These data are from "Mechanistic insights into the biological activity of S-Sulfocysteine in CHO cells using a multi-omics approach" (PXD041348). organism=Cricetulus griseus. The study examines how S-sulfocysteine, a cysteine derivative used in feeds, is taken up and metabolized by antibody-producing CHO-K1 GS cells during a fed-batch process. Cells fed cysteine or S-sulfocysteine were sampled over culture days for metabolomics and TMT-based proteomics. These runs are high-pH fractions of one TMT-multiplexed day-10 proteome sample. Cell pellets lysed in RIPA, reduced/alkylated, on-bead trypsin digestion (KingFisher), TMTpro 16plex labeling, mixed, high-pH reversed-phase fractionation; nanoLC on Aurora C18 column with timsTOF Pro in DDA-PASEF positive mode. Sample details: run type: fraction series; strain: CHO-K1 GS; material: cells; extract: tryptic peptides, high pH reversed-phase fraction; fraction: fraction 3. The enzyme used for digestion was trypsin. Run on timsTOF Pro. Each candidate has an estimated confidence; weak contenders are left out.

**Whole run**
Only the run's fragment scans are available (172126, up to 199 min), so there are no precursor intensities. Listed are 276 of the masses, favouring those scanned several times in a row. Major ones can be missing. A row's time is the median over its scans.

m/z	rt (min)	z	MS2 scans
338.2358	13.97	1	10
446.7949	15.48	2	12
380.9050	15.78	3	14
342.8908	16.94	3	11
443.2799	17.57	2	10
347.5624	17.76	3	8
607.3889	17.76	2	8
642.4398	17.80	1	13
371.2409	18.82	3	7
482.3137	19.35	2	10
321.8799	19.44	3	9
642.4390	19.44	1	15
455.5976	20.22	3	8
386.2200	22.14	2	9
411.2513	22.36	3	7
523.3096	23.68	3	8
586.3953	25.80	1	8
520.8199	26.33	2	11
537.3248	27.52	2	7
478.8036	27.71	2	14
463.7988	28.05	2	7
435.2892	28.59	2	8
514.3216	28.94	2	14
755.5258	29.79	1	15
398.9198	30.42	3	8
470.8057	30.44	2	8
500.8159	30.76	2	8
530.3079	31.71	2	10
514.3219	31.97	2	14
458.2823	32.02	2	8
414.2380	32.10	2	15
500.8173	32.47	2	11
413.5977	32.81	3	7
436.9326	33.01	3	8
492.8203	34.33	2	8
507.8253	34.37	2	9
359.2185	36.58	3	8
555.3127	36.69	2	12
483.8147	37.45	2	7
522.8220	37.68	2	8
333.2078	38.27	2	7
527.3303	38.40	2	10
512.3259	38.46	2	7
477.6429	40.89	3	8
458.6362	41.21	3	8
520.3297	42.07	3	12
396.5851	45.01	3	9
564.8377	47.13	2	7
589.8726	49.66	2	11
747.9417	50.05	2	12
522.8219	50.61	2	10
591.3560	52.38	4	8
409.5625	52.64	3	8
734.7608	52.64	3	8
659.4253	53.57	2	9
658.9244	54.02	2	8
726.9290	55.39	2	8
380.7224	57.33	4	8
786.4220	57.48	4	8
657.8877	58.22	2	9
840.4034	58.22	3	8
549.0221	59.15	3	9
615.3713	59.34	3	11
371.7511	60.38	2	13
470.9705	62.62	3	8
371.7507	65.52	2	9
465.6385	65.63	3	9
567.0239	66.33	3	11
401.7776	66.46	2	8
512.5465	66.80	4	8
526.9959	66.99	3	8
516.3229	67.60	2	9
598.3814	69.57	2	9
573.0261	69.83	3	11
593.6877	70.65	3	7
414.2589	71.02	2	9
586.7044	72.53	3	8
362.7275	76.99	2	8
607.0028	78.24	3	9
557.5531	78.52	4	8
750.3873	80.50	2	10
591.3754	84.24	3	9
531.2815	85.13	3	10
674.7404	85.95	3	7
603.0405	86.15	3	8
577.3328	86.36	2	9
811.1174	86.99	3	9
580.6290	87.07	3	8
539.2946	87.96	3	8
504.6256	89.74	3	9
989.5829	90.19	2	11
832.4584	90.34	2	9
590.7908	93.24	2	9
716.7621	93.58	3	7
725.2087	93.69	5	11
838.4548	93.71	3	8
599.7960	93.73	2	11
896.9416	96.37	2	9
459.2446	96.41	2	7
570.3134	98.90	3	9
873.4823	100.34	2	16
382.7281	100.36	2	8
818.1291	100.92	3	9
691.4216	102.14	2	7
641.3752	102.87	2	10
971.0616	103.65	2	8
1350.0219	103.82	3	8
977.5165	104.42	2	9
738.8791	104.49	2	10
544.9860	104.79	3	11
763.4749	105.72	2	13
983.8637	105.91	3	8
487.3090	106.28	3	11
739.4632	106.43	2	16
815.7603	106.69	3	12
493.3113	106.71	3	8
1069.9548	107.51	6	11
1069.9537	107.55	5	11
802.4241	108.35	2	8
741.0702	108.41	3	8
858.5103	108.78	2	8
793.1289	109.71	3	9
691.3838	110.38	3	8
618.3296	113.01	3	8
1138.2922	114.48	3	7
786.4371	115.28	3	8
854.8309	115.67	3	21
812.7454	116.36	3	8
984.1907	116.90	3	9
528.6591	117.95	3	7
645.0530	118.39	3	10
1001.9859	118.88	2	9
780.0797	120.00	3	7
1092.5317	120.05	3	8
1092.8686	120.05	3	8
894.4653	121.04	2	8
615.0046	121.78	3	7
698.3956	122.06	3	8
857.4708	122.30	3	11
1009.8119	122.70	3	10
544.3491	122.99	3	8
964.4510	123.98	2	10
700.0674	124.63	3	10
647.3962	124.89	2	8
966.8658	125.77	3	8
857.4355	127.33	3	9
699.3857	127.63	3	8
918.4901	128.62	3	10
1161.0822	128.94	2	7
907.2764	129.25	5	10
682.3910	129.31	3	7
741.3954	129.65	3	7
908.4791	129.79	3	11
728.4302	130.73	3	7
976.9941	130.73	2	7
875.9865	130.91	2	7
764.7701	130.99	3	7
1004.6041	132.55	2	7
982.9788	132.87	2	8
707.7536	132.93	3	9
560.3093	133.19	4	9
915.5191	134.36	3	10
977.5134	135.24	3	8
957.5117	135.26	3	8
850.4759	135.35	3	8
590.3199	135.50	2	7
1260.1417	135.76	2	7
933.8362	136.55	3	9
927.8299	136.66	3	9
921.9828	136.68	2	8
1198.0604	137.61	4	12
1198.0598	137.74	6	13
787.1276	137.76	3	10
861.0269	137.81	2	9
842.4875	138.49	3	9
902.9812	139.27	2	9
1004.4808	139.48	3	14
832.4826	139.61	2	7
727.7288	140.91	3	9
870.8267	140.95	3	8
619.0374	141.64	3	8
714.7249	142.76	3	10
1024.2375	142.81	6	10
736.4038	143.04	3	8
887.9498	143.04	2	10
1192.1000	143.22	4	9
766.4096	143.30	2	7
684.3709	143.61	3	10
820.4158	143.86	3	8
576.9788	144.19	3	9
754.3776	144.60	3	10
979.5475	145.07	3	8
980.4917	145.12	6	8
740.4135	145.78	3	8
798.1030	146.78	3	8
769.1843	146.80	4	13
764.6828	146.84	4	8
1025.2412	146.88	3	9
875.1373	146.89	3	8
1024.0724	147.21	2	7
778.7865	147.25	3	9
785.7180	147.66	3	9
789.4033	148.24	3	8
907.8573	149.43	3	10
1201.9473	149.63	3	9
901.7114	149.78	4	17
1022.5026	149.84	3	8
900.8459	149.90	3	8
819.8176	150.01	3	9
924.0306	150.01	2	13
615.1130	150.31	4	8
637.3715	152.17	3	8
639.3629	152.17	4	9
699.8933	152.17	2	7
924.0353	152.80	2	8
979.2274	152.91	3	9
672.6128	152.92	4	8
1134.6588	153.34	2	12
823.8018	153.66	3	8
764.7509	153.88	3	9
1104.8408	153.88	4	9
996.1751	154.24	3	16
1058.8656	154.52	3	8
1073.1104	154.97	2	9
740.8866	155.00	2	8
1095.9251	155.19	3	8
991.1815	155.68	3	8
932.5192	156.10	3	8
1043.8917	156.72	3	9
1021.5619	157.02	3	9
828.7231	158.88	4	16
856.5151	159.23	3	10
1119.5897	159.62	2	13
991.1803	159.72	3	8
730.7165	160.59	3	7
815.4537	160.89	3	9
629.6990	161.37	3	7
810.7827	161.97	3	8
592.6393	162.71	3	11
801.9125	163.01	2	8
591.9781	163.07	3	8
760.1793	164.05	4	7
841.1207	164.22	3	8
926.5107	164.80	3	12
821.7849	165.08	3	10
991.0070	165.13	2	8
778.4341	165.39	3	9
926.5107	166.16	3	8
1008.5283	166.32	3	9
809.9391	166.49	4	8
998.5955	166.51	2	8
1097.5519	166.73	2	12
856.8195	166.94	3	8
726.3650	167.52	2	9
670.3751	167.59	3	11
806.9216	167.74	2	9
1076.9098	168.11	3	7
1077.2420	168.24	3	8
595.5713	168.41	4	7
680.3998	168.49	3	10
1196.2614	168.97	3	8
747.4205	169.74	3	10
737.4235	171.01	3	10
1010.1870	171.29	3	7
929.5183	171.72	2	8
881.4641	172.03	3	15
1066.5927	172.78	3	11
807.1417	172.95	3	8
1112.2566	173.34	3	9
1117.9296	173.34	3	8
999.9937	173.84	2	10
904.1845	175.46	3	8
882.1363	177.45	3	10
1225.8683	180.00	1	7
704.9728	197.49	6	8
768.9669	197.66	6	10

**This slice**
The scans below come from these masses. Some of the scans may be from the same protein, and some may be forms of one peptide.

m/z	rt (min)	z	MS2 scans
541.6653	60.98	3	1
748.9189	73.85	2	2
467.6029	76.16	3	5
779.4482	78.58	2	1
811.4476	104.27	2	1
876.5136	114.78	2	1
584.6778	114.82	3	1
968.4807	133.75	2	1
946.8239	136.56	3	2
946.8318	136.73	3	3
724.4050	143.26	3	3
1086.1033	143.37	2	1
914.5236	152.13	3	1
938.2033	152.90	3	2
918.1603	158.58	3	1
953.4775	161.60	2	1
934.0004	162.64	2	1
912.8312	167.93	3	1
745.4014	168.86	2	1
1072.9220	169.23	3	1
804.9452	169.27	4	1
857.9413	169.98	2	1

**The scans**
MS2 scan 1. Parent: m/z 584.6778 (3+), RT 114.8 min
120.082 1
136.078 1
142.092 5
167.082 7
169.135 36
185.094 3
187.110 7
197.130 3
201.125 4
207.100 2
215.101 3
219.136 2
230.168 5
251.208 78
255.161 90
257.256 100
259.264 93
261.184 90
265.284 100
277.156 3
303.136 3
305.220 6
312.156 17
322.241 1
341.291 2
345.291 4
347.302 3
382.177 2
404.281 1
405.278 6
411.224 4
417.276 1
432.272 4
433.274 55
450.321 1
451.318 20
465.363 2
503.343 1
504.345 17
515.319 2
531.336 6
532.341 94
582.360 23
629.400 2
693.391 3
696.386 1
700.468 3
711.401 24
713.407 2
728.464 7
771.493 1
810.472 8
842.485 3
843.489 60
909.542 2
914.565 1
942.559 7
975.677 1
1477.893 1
Fragment ions:
y1: 451.318
y2: 582.360
y3: 711.401
y4: 810.472
y5: 909.542
b1: 433.274
b2: 532.341
b3: 629.400
b4: 728.464
b5: 843.489
b6: 942.559
y3-H2O: 693.391
b2-NH3: 515.319
a1: 405.278
a2: 504.345
a4: 700.468
a6: 914.565
int(PVD): 312.156
int(VPVD): 411.224
Suggested sequence: (+304.21)-QVPVDVVEMK(+304.21) [99%]
From: Eukaryotic translation initiation factor 3 subunit B (Eif3b, A0A3L7HQ14)

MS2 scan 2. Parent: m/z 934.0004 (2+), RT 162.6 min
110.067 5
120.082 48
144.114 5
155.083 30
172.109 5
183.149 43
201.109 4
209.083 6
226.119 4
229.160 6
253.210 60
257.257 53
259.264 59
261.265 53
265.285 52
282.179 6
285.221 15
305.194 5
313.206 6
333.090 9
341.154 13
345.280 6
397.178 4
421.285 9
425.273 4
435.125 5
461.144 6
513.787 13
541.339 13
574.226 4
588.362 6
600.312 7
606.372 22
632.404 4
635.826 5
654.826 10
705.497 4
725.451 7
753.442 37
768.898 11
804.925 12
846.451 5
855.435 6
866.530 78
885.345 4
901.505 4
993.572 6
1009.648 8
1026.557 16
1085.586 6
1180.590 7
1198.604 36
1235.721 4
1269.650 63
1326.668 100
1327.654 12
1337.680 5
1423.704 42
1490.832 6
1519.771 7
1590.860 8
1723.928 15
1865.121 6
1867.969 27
Fragment ions:
y6: 541.339
b3: 606.372
b4: 753.442
b5: 866.530
b6: 1026.557
b8: 1198.604
b9: 1269.650
b10: 1326.668
b11: 1423.704
b3-H2O: 588.362
b8-H2O: 1180.590
a4: 725.451
int(AGP): 226.119
int(PLA): 282.179
immonium F: 120.082
Suggested sequence: (+304.21)-SITFLC(+57.02)GDAGPLAVAA [99%]
From: Glutathione S-transferase LANCL1 (I79_005333, G3H4X0)

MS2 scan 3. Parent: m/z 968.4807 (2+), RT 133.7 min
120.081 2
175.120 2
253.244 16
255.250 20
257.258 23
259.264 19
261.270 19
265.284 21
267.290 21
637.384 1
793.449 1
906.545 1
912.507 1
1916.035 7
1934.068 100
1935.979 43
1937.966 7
Fragment ions:
y1: 175.120
immonium F: 120.081
Suggested sequence: (+304.21)-SIMNPDYNVEFFR [60%]
From: a variant or close relative of SUMO-activating enzyme subunit 2 (I79_014638, G3HUM5), if the peptide is right

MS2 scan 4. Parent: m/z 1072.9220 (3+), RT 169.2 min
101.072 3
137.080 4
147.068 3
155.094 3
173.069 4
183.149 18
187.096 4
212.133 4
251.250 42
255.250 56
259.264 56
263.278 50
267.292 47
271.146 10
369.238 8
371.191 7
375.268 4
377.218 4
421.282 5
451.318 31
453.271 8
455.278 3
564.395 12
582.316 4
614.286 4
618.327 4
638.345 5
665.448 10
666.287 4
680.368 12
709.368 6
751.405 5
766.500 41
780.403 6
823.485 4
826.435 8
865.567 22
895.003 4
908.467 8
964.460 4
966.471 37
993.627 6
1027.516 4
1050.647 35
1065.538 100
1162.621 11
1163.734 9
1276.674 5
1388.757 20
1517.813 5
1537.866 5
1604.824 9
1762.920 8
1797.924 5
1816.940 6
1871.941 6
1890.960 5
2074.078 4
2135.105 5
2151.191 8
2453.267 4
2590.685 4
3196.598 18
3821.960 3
Fragment ions:
y1: 451.318
y3: 665.448
y4: 766.500
y5: 865.567
y6: 993.627
y7: 1050.647
y8: 1163.734
b3: 709.368
b4: 780.403
b6: 966.471
b7: 1065.538
b10: 1388.757
b11: 1517.813
b12: 1604.824
b14: 1762.920
b16: 1890.960
int(LAAD): 371.191
int(PLIE): 453.271
immonium Q: 101.072
Suggested sequence: (+304.21)-MC(+57.02)LAADVPLIESGTAGYLGQVTTIK(+304.21) [99%]
From: SUMO-activating enzyme subunit 2 (I79_014638, G3HUM5)

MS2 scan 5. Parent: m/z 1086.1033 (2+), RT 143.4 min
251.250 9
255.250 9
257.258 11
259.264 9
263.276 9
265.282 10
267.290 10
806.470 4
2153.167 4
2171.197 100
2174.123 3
Fragment ions:
y5: 806.470
precursor: 2171.197
Suggested sequence: (+304.21)-ETIIAFAWEPNGSK(+304.21) [60%]
From: Eukaryotic translation initiation factor 3 subunit B (Eif3b, A0A3L7HQ14), if the peptide is right

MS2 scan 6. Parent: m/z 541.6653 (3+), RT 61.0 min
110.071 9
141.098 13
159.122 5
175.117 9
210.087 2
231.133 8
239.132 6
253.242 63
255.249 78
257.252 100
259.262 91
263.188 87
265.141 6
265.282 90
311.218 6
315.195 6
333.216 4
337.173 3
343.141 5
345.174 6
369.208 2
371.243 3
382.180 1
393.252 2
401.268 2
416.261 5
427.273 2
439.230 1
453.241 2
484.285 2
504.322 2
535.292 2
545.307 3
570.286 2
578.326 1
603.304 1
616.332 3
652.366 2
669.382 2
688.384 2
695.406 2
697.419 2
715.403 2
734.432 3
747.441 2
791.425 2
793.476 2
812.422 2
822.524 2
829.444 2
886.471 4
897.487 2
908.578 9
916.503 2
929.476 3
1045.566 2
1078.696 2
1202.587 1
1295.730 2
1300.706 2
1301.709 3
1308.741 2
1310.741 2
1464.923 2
Fragment ions:
y1: 175.117
y3: 416.261
y4: 545.307
y5: 616.332
y6: 715.403
y7: 829.444
y8: 886.471
b3: 908.578
b4++: 504.322
b5: 1078.696
y7-NH3: 812.422
Suggested sequence: (+304.21)-K(+304.21)GNVAEQLR [90%]
From: Prostaglandin reductase 2 (Ptgr2, A0A9J7G261)

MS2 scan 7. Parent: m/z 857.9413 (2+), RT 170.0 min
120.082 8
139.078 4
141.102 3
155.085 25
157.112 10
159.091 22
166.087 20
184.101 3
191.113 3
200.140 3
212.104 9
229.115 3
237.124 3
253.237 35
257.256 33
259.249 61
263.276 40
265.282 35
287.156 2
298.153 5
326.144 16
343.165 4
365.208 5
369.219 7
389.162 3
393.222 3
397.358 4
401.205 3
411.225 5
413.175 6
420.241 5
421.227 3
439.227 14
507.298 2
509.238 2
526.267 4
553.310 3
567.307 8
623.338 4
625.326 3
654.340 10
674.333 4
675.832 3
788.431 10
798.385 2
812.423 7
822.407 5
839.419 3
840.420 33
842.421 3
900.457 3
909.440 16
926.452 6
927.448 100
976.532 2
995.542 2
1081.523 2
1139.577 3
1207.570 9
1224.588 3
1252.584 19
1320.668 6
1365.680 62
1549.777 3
Fragment ions:
y1: 166.087
y2: 237.124
y8: 788.431
b1: 420.241
b2: 567.307
b3: 654.340
b4: 840.420
b5: 927.448
b7: 1081.523
b9: 1252.584
b10: 1365.680
b12: 1549.777
b4-H2O: 822.407
b5-H2O: 909.440
a4: 812.423
a9: 1224.588
int(PGG): 212.104
int(PGGN): 326.144
int(PGGNI): 439.227
immonium F: 120.082
immonium W: 159.091
Suggested sequence: (+304.21)-DFSWSPGGNIIAF [99%]
From: Eukaryotic translation initiation factor 3 subunit B (Eif3b, A0A3L7HQ14)

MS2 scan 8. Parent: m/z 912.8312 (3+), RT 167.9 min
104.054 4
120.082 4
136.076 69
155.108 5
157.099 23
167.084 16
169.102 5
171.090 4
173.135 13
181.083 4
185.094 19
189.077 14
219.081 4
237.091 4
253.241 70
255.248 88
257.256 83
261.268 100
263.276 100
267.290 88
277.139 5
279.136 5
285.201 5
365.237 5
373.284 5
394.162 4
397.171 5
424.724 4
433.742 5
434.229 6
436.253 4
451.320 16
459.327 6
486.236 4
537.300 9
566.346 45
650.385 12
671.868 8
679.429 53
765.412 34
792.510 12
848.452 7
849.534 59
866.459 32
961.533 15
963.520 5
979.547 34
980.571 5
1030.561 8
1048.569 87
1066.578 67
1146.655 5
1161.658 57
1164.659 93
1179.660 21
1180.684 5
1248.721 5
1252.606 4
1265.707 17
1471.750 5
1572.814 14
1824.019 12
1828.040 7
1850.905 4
Fragment ions:
y1: 451.320
y2: 566.346
y3: 679.429
y4: 792.510
y5: 849.534
y6: 980.571
y8: 1164.659
y9: 1265.707
b1: 436.253
b2: 537.300
b3: 650.385
b4: 765.412
b5: 866.459
b6: 979.547
b7: 1066.578
b8: 1179.660
b10: 1471.750
b11: 1572.814
y8-H2O: 1146.655
b5-H2O: 848.452
b6-H2O: 961.533
b7-H2O: 1048.569
b8-H2O: 1161.658
int(SM): 219.081
int(YET): 394.162
int(PSMGL): 486.236
immonium M: 104.054
immonium Y: 136.076
Suggested sequence: (+304.21)-MTLDTLSIYETPSMGLLDK(+304.21) [99%]
From: Eukaryotic translation initiation factor 3 subunit B (Eif3b, A0A3L7HQ14)

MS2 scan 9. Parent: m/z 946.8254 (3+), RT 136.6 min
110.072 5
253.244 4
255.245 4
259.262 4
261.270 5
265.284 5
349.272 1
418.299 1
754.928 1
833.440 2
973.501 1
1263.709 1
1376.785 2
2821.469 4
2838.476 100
Fragment ions:
y9: 973.501
b1: 418.299
b8: 1263.709
b9: 1376.785
b11++: 833.440
precursor: 2838.476
immonium H: 110.072
Suggested sequence: (+304.21)-IPQNHIQQIC(+57.02)ESILNSGENLAR [60%]
From: Glutathione S-transferase LANCL1 (I79_005333, G3H4X0), if the peptide is right

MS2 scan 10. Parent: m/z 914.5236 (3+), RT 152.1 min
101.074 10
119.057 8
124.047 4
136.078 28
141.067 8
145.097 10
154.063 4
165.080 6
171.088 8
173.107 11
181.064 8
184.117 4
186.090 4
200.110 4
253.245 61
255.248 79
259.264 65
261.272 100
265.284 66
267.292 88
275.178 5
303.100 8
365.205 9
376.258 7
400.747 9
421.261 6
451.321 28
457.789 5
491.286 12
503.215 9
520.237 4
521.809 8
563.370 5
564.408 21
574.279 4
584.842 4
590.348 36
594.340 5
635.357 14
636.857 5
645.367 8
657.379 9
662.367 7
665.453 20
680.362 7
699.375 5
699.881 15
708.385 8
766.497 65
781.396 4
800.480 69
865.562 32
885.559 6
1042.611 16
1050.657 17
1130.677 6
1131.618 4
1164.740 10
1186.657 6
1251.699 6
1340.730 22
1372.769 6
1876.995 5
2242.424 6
Compared with scan 4, this peptide measures about 475.20 Da lighter. The peaks in common include scan 4's y1, y3, y4, y5 and y7. Shifted by that mass: that scan's b6 to 491.286 (b2 here), b7 to 590.348 (b3 here), b11 to 1042.611 (b7 here).
Fragment ions:
y1: 451.321
y2: 564.408
y3: 665.453
y4: 766.497
y5: 865.562
y7: 1050.657
b1: 376.258
b2: 491.286
b3: 590.348
b5: 800.480
b7: 1042.611
b9: 1186.657
b16: 1876.995
b11-H2O: 1340.730
immonium Y: 136.078
Suggested sequence: (+304.21)-ADVPLIESGTAGYLGQVTTIK(+304.21) [99%]
From: SUMO-activating enzyme subunit 2 (I79_014638, G3HUM5)

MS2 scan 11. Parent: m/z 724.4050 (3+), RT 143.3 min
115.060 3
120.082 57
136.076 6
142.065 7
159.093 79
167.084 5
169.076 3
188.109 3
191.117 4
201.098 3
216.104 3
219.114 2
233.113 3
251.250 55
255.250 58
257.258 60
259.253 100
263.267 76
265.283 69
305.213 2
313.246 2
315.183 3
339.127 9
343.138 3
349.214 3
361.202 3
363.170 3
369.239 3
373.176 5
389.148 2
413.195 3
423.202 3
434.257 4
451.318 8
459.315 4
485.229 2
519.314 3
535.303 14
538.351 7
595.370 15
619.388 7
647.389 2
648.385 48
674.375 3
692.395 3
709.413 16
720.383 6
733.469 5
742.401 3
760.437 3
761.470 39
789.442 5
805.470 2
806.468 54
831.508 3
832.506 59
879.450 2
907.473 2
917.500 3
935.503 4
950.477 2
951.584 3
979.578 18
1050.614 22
Fragment ions:
y1: 451.318
y2: 538.351
y3: 595.370
y4: 709.413
y5: 806.468
y6: 935.503
b1: 434.257
b2: 535.303
b3: 648.385
b4: 761.470
b5: 832.506
b6: 979.578
b7: 1050.614
y4-NH3: 692.395
y5-NH3: 789.442
y6-H2O: 917.500
a6: 951.584
int(AF-CO): 191.117
int(AF): 219.114
immonium F: 120.082
immonium W: 159.093
cleaved tag: 305.213
Suggested sequence: (+304.21)-ETIIAFAWEPNGSK(+304.21) [99%]
From: Eukaryotic translation initiation factor 3 subunit B (Eif3b, A0A3L7HQ14)

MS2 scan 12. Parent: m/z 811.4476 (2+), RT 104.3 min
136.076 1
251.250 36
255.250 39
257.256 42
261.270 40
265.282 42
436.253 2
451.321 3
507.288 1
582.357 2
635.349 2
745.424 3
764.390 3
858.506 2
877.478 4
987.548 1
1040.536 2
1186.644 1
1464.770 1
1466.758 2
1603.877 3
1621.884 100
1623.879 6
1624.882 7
Fragment ions:
y1: 451.321
y2: 582.357
y3: 745.424
y4: 858.506
y5: 987.548
y7: 1186.644
b1: 436.253
b2: 507.288
b3: 635.349
b4: 764.390
b5: 877.478
b6: 1040.536
precursor: 1621.884
immonium Y: 136.076
Suggested sequence: (+304.21)-MAQELYMK(+304.21) [90%]
From: Eukaryotic translation initiation factor 3 subunit B (Eif3b, A0A3L7HQ14)

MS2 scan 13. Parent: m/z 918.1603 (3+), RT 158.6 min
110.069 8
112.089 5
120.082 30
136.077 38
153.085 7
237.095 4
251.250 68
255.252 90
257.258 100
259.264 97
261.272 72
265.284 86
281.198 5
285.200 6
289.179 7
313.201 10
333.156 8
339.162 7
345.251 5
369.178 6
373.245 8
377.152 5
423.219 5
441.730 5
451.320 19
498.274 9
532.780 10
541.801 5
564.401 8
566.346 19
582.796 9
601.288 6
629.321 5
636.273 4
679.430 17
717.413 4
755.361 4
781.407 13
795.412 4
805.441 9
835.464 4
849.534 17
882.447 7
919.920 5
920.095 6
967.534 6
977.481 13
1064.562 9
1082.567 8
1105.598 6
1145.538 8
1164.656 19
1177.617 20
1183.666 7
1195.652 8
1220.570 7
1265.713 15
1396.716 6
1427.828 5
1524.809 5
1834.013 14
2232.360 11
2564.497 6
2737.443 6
Relative to scan 8, this peptide measures about 15.99 Da heavier. The peaks in common include scan 8's y1, y2, y3, y5, y8 and y9. Moved by the same mass: that scan's b4 to 781.407, b5 to 882.447, b7 to 1082.567, b8 to 1195.652.
Fragment ions:
y1: 451.320
y2: 566.346
y3: 679.430
y5: 849.534
y8: 1164.656
y9: 1265.713
b4: 781.407
b5: 882.447
b7: 1082.567
b8: 1195.652
b4-CH4SO: 717.413
b7-H2O: 1064.562
b11-CH4SO: 1524.809
immonium Y: 136.077
Suggested sequence: (+304.21)-M(+15.99)TLDTLSIYETPSMGLLDK(+304.21) [99%]
From: Eukaryotic translation initiation factor 3 subunit B (Eif3b, A0A3L7HQ14)

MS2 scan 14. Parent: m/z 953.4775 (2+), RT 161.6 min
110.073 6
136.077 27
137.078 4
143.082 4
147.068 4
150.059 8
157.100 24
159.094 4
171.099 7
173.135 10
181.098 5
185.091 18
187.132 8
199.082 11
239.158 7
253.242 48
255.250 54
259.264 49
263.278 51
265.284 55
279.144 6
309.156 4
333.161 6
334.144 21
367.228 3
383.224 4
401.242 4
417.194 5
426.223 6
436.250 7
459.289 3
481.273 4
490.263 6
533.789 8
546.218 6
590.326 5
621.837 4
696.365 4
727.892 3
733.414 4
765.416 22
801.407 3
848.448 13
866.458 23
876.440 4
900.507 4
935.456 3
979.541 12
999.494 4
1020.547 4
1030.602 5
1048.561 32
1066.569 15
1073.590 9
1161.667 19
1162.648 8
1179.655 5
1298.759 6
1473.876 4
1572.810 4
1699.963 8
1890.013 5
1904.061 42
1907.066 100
Compared with scan 8, the neutral mass is about 830.53 Da lighter. Shared peaks include that scan's b1, b4, b5, b6, b7, b8 and b11.
Fragment ions:
y1: 150.059
y3: 334.144
b1: 436.250
b4: 765.416
b5: 866.458
b6: 979.541
b7: 1066.569
b8: 1179.655
b11: 1572.810
y5-H2O: 546.218
b5-H2O: 848.448
b7-H2O: 1048.561
b8-H2O: 1161.667
int(DTLS): 417.194
immonium Y: 136.077
Suggested sequence: (+304.21)-MTLDTLSIYETPSM [99%]
From: Eukaryotic translation initiation factor 3 subunit B (Eif3b, A0A3L7HQ14)

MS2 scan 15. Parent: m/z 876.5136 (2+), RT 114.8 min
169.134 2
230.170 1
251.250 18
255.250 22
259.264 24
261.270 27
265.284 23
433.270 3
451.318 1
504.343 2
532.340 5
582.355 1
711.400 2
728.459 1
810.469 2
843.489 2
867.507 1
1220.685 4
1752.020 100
Same neutral mass as scan 1, in a different charge state and at about the same time. Recurring here: that scan's b1, b2, b4, b5, y1, y2, y3 and y4.
Fragment ions:
y1: 451.318
y2: 582.355
y3: 711.400
y4: 810.469
y8: 1220.685
b1: 433.270
b2: 532.340
b4: 728.459
b5: 843.489
a2: 504.343
precursor-H2O++: 867.507
precursor: 1752.020
Suggested sequence: (+304.21)-QVPVDVVEMK(+304.21) [90%]
From: Eukaryotic translation initiation factor 3 subunit B (Eif3b, A0A3L7HQ14)

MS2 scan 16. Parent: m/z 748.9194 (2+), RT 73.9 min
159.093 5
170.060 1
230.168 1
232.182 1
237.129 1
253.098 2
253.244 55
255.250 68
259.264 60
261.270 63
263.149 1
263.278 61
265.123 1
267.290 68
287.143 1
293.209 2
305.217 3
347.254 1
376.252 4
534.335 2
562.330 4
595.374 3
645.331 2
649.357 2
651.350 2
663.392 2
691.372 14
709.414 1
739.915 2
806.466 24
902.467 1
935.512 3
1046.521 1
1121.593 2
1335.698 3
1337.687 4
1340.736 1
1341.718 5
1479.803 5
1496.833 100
Relative to scan 11, this peptide measures about 674.37 Da lighter. Shared peaks include that scan's y3, y4, y5 and y6. Shifted by that mass: scan 11's b7 to 376.252 (b1 here).
Fragment ions:
y3: 595.374
y4: 709.414
y5: 806.466
y6: 935.512
y7: 1121.593
b1: 376.252
b2: 562.330
b3: 691.372
b5: 902.467
b7: 1046.521
a2: 534.335
precursor-H2O++: 739.915
precursor: 1496.833
immonium W: 159.093
Suggested sequence: (+304.21)-AWEPNGSK(+304.21) [90%]
From: Eukaryotic translation initiation factor 3 subunit B (Eif3b, A0A3L7HQ14)

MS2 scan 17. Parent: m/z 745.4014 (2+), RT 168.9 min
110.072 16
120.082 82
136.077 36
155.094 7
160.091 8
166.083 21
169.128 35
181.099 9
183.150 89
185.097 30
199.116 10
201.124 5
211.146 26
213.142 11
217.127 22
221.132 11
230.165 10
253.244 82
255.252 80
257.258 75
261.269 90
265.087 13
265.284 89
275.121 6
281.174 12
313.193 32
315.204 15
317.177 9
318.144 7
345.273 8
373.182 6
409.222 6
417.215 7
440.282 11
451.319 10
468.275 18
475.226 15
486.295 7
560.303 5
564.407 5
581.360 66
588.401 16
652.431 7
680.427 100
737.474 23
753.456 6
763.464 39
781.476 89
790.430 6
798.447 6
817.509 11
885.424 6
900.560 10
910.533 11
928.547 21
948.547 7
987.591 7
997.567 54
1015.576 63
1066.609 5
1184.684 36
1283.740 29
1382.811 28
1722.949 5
Fragment ions:
y2: 265.087
y4: 475.226
b1: 468.275
b2: 581.360
b3: 680.427
b4: 781.476
b5: 928.547
b6: 1015.576
b4-H2O: 763.464
b5-H2O: 910.533
b6-H2O: 997.567
a1: 440.282
a3: 652.431
immonium F: 120.082
immonium Y: 136.077
Suggested sequence: (+304.21)-YLVTFSPLMD [99%]
From: Eukaryotic translation initiation factor 3 subunit B (Eif3b, A0A3L7HQ14)

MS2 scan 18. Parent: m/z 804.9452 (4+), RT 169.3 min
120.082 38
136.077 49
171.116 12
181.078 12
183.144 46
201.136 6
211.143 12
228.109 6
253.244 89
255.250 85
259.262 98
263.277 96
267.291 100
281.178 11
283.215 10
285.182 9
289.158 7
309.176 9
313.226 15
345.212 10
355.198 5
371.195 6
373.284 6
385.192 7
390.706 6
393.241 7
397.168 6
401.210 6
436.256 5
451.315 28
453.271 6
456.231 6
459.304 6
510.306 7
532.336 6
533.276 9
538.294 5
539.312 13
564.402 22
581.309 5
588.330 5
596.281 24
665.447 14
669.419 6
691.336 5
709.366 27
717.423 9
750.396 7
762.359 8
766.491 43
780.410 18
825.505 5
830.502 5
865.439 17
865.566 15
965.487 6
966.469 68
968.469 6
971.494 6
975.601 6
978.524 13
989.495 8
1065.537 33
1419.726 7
Same neutral mass as scan 4, at another charge and at about the same time. Shared peaks include scan 4's b3, b4, b6, b7, y1, y3, y4 and y5.
Fragment ions:
y1: 451.315
y2: 564.402
y3: 665.447
y4: 766.491
y5: 865.566
b1: 436.256
b2: 596.281
b3: 709.366
b4: 780.410
b6: 966.469
b7: 1065.537
y6-H2O: 975.601
int(PLIE): 453.271
immonium Y: 136.077
Suggested sequence: (+304.21)-MC(+57.02)LAADVPLIESGTAGYLGQVTTIK(+304.21) [90%]
From: SUMO-activating enzyme subunit 2 (I79_014638, G3HUM5)

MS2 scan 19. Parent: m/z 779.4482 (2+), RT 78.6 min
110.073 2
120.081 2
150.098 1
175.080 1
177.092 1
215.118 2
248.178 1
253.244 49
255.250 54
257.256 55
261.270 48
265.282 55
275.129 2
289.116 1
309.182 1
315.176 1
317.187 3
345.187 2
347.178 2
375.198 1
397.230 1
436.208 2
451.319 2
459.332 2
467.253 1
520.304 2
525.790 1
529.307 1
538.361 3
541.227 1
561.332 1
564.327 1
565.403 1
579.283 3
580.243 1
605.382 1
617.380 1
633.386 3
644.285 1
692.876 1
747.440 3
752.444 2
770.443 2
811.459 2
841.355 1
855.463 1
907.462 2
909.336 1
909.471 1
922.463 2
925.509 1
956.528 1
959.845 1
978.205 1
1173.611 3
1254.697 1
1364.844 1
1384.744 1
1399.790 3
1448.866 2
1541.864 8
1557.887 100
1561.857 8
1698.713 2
Fragment ions:
y1: 451.319
y4: 811.459
y5: 925.509
b2: 520.304
b3: 633.386
b4: 747.440
b5: 907.462
y4-H2O++: 397.230
precursor-H2O++: 770.443
precursor: 1557.887
Suggested sequence: (+304.21)-QSLNC(+57.02)LSK(+304.21) [90%]
From: Glutathione S-transferase LANCL1 (I79_005333, G3H4X0)

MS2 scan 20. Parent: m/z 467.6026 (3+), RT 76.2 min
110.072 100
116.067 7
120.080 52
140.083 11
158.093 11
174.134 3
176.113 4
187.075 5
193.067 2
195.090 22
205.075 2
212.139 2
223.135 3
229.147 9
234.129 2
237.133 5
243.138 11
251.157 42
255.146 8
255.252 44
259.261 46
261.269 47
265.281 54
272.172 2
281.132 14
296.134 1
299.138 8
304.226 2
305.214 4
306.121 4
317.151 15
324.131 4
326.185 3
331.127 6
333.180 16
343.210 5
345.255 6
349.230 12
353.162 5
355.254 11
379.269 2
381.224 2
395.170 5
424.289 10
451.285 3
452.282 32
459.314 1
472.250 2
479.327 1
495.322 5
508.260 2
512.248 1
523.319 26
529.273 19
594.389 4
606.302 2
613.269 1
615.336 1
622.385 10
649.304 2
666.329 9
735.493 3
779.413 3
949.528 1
Fragment ions:
y2: 272.172
y3: 343.210
y4: 472.250
y5: 529.273
y6: 666.329
y7: 779.413
y9: 949.528
b1: 452.282
b2: 523.319
b3: 622.385
y1-NH3: 158.093
y2-NH3: 255.146
y3-NH3: 326.185
y5-NH3: 512.248
y6-NH3: 649.304
a1: 424.289
a2: 495.322
a3: 594.389
int(HGE-H2O): 306.121
int(HGE): 324.131
immonium H: 110.072
immonium F: 120.080
cleaved tag: 305.214
Suggested sequence: (+304.21)-FAVLHGEAPR [99%]
From: Eukaryotic translation initiation factor 3 subunit B (Eif3b, A0A3L7HQ14)

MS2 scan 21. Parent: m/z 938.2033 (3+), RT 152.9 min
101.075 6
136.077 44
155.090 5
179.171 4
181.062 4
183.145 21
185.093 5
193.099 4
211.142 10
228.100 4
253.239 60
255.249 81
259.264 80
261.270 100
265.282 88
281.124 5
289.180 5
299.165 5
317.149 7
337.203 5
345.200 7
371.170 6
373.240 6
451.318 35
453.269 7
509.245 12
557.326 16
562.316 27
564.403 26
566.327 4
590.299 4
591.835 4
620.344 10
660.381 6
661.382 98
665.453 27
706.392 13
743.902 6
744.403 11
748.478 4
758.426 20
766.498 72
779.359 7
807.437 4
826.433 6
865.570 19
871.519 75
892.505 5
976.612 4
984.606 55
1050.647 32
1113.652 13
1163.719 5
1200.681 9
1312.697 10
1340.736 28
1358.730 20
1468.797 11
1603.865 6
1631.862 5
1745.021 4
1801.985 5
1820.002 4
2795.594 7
Compared with scan 10, this peptide measures about 71.04 Da heavier. Shared peaks include that scan's y1, y2, y3, y4, y5 and y7. Moved by the same mass: scan 10's b2 to 562.316 (b3 here), b3 to 661.382 (b4 here), b5 to 871.519 (b6 here), b7 to 1113.652 (b8 here).
Fragment ions:
y1: 451.318
y2: 564.403
y3: 665.453
y4: 766.498
y5: 865.570
y7: 1050.647
y8: 1163.719
b3: 562.316
b4: 661.382
b5: 758.426
b6: 871.519
b7: 984.606
b8: 1113.652
b9: 1200.681
b11: 1358.730
b16: 1820.002
y4-H2O: 748.478
y6-NH3: 976.612
b11-H2O: 1340.736
b13-H2O: 1468.797
b14-H2O: 1631.862
b16-H2O: 1801.985
int(PL): 211.142
int(PLIE): 453.269
immonium Y: 136.077
Suggested sequence: (+304.21)-AADVPLIESGTAGYLGQVTTIK(+304.21) [99%]
From: SUMO-activating enzyme subunit 2 (I79_014638, G3HUM5)

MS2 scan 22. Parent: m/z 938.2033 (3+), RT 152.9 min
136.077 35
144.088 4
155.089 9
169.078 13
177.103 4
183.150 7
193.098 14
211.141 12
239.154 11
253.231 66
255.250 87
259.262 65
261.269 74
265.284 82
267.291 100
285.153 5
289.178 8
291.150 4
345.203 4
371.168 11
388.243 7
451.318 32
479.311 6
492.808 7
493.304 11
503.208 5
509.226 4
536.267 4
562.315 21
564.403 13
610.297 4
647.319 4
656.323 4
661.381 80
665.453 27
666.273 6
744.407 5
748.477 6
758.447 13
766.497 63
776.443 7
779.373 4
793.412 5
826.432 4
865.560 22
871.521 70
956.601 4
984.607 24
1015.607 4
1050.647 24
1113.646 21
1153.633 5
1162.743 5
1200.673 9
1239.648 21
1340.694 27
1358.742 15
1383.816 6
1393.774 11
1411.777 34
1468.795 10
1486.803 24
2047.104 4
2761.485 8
Same precursor as scan 21 and at about the same time. The peaks in common include scan 21's b9, b11, y1, y2, y3, y4, y5 and y7.
Fragment ions:
y1: 451.318
y2: 564.403
y3: 665.453
y4: 766.497
y5: 865.560
y7: 1050.647
y10: 1383.816
b3: 562.315
b4: 661.381
b6: 871.521
b7: 984.607
b8: 1113.646
b9: 1200.673
b11: 1358.742
b13: 1486.803
b18: 2047.104
b12-H2O: 1411.777
b13-H2O: 1468.795
int(GQV): 285.153
immonium Y: 136.077
Suggested sequence: (+304.21)-AADVPLIESGTAGYLGQVTTIK(+304.21) [99%]
From: SUMO-activating enzyme subunit 2 (I79_014638, G3HUM5)

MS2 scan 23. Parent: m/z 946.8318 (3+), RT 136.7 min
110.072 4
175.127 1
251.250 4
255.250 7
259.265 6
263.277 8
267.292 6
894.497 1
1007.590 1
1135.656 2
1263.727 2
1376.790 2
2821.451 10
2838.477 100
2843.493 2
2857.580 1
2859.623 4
Fragment ions:
b5: 894.497
b6: 1007.590
b7: 1135.656
b8: 1263.727
b9: 1376.790
precursor: 2838.477
immonium H: 110.072
Suggested sequence: (+304.21)-IPQNHIQQIC(+57.02)ESILNSGENLAR [60%]
From: Glutathione S-transferase LANCL1 (I79_005333, G3H4X0), if the peptide is right

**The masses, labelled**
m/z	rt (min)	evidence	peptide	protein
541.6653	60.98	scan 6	(+304.21)-K(+304.21)GNVAEQLR	Ptgr2
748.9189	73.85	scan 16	(+304.21)-AWEPNGSK(+304.21)	Eif3b
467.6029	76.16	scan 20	(+304.21)-FAVLHGEAPR	Eif3b
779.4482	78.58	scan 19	(+304.21)-QSLNC(+57.02)LSK(+304.21)	Glutathione S-transferase LANCL1 (G3H4X0)
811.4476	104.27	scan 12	(+304.21)-MAQELYMK(+304.21)	Eif3b
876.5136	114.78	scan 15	(+304.21)-QVPVDVVEMK(+304.21)	Eif3b
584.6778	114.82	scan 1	(+304.21)-QVPVDVVEMK(+304.21)	Eif3b
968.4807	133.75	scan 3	(+304.21)-SIMNPDYNVEFFR (uncertain)	a variant or close relative of SUMO-activating enzyme subunit 2 (G3HUM5), if the peptide is right
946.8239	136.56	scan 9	(+304.21)-IPQNHIQQIC(+57.02)ESILNSGENLAR (uncertain)	Glutathione S-transferase LANCL1 (G3H4X0), if the peptide is right
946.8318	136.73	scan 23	(+304.21)-IPQNHIQQIC(+57.02)ESILNSGENLAR (uncertain)	Glutathione S-transferase LANCL1 (G3H4X0), if the peptide is right
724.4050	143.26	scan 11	(+304.21)-ETIIAFAWEPNGSK(+304.21)	Eif3b
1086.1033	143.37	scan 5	(+304.21)-ETIIAFAWEPNGSK(+304.21) (uncertain)	Eif3b, if the peptide is right
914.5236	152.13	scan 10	(+304.21)-ADVPLIESGTAGYLGQVTTIK(+304.21)	SUMO-activating enzyme subunit 2 (G3HUM5)
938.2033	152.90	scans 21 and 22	(+304.21)-AADVPLIESGTAGYLGQVTTIK(+304.21)	SUMO-activating enzyme subunit 2 (G3HUM5)
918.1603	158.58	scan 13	(+304.21)-M(+15.99)TLDTLSIYETPSMGLLDK(+304.21)	Eif3b
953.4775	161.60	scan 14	(+304.21)-MTLDTLSIYETPSM	Eif3b
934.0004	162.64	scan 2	(+304.21)-SITFLC(+57.02)GDAGPLAVAA	Glutathione S-transferase LANCL1 (G3H4X0)
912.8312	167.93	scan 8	(+304.21)-MTLDTLSIYETPSMGLLDK(+304.21)	Eif3b
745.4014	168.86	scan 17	(+304.21)-YLVTFSPLMD	Eif3b
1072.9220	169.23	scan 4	(+304.21)-MC(+57.02)LAADVPLIESGTAGYLGQVTTIK(+304.21)	SUMO-activating enzyme subunit 2 (G3HUM5)
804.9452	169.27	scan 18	(+304.21)-MC(+57.02)LAADVPLIESGTAGYLGQVTTIK(+304.21)	SUMO-activating enzyme subunit 2 (G3HUM5)
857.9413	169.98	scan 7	(+304.21)-DFSWSPGGNIIAF	Eif3b

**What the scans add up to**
- Scans 1, 7, 8, 11, 12, 13, 14, 15, 16, 17 and 20: 9 peptides of Eukaryotic translation initiation factor 3 subunit B (Eif3b, A0A3L7HQ14). These scans cover residues 374-383, 428-446, 456-468, 540-573 and 750-757 of its 801 residues. Scan 5 may belong here too.
- Scans 2 and 19: 2 peptides of Glutathione S-transferase LANCL1 (I79_005333, G3H4X0). These scans cover residues 68-75 and 77-92 of its 1055 residues. Scans 9 and 23 may belong here too.
- Scans 4, 10, 18, 21 and 22: 3 peptides of SUMO-activating enzyme subunit 2 (I79_014638, G3HUM5). These scans cover residues 374-398 of its 824 residues. Scan 3 may belong here too.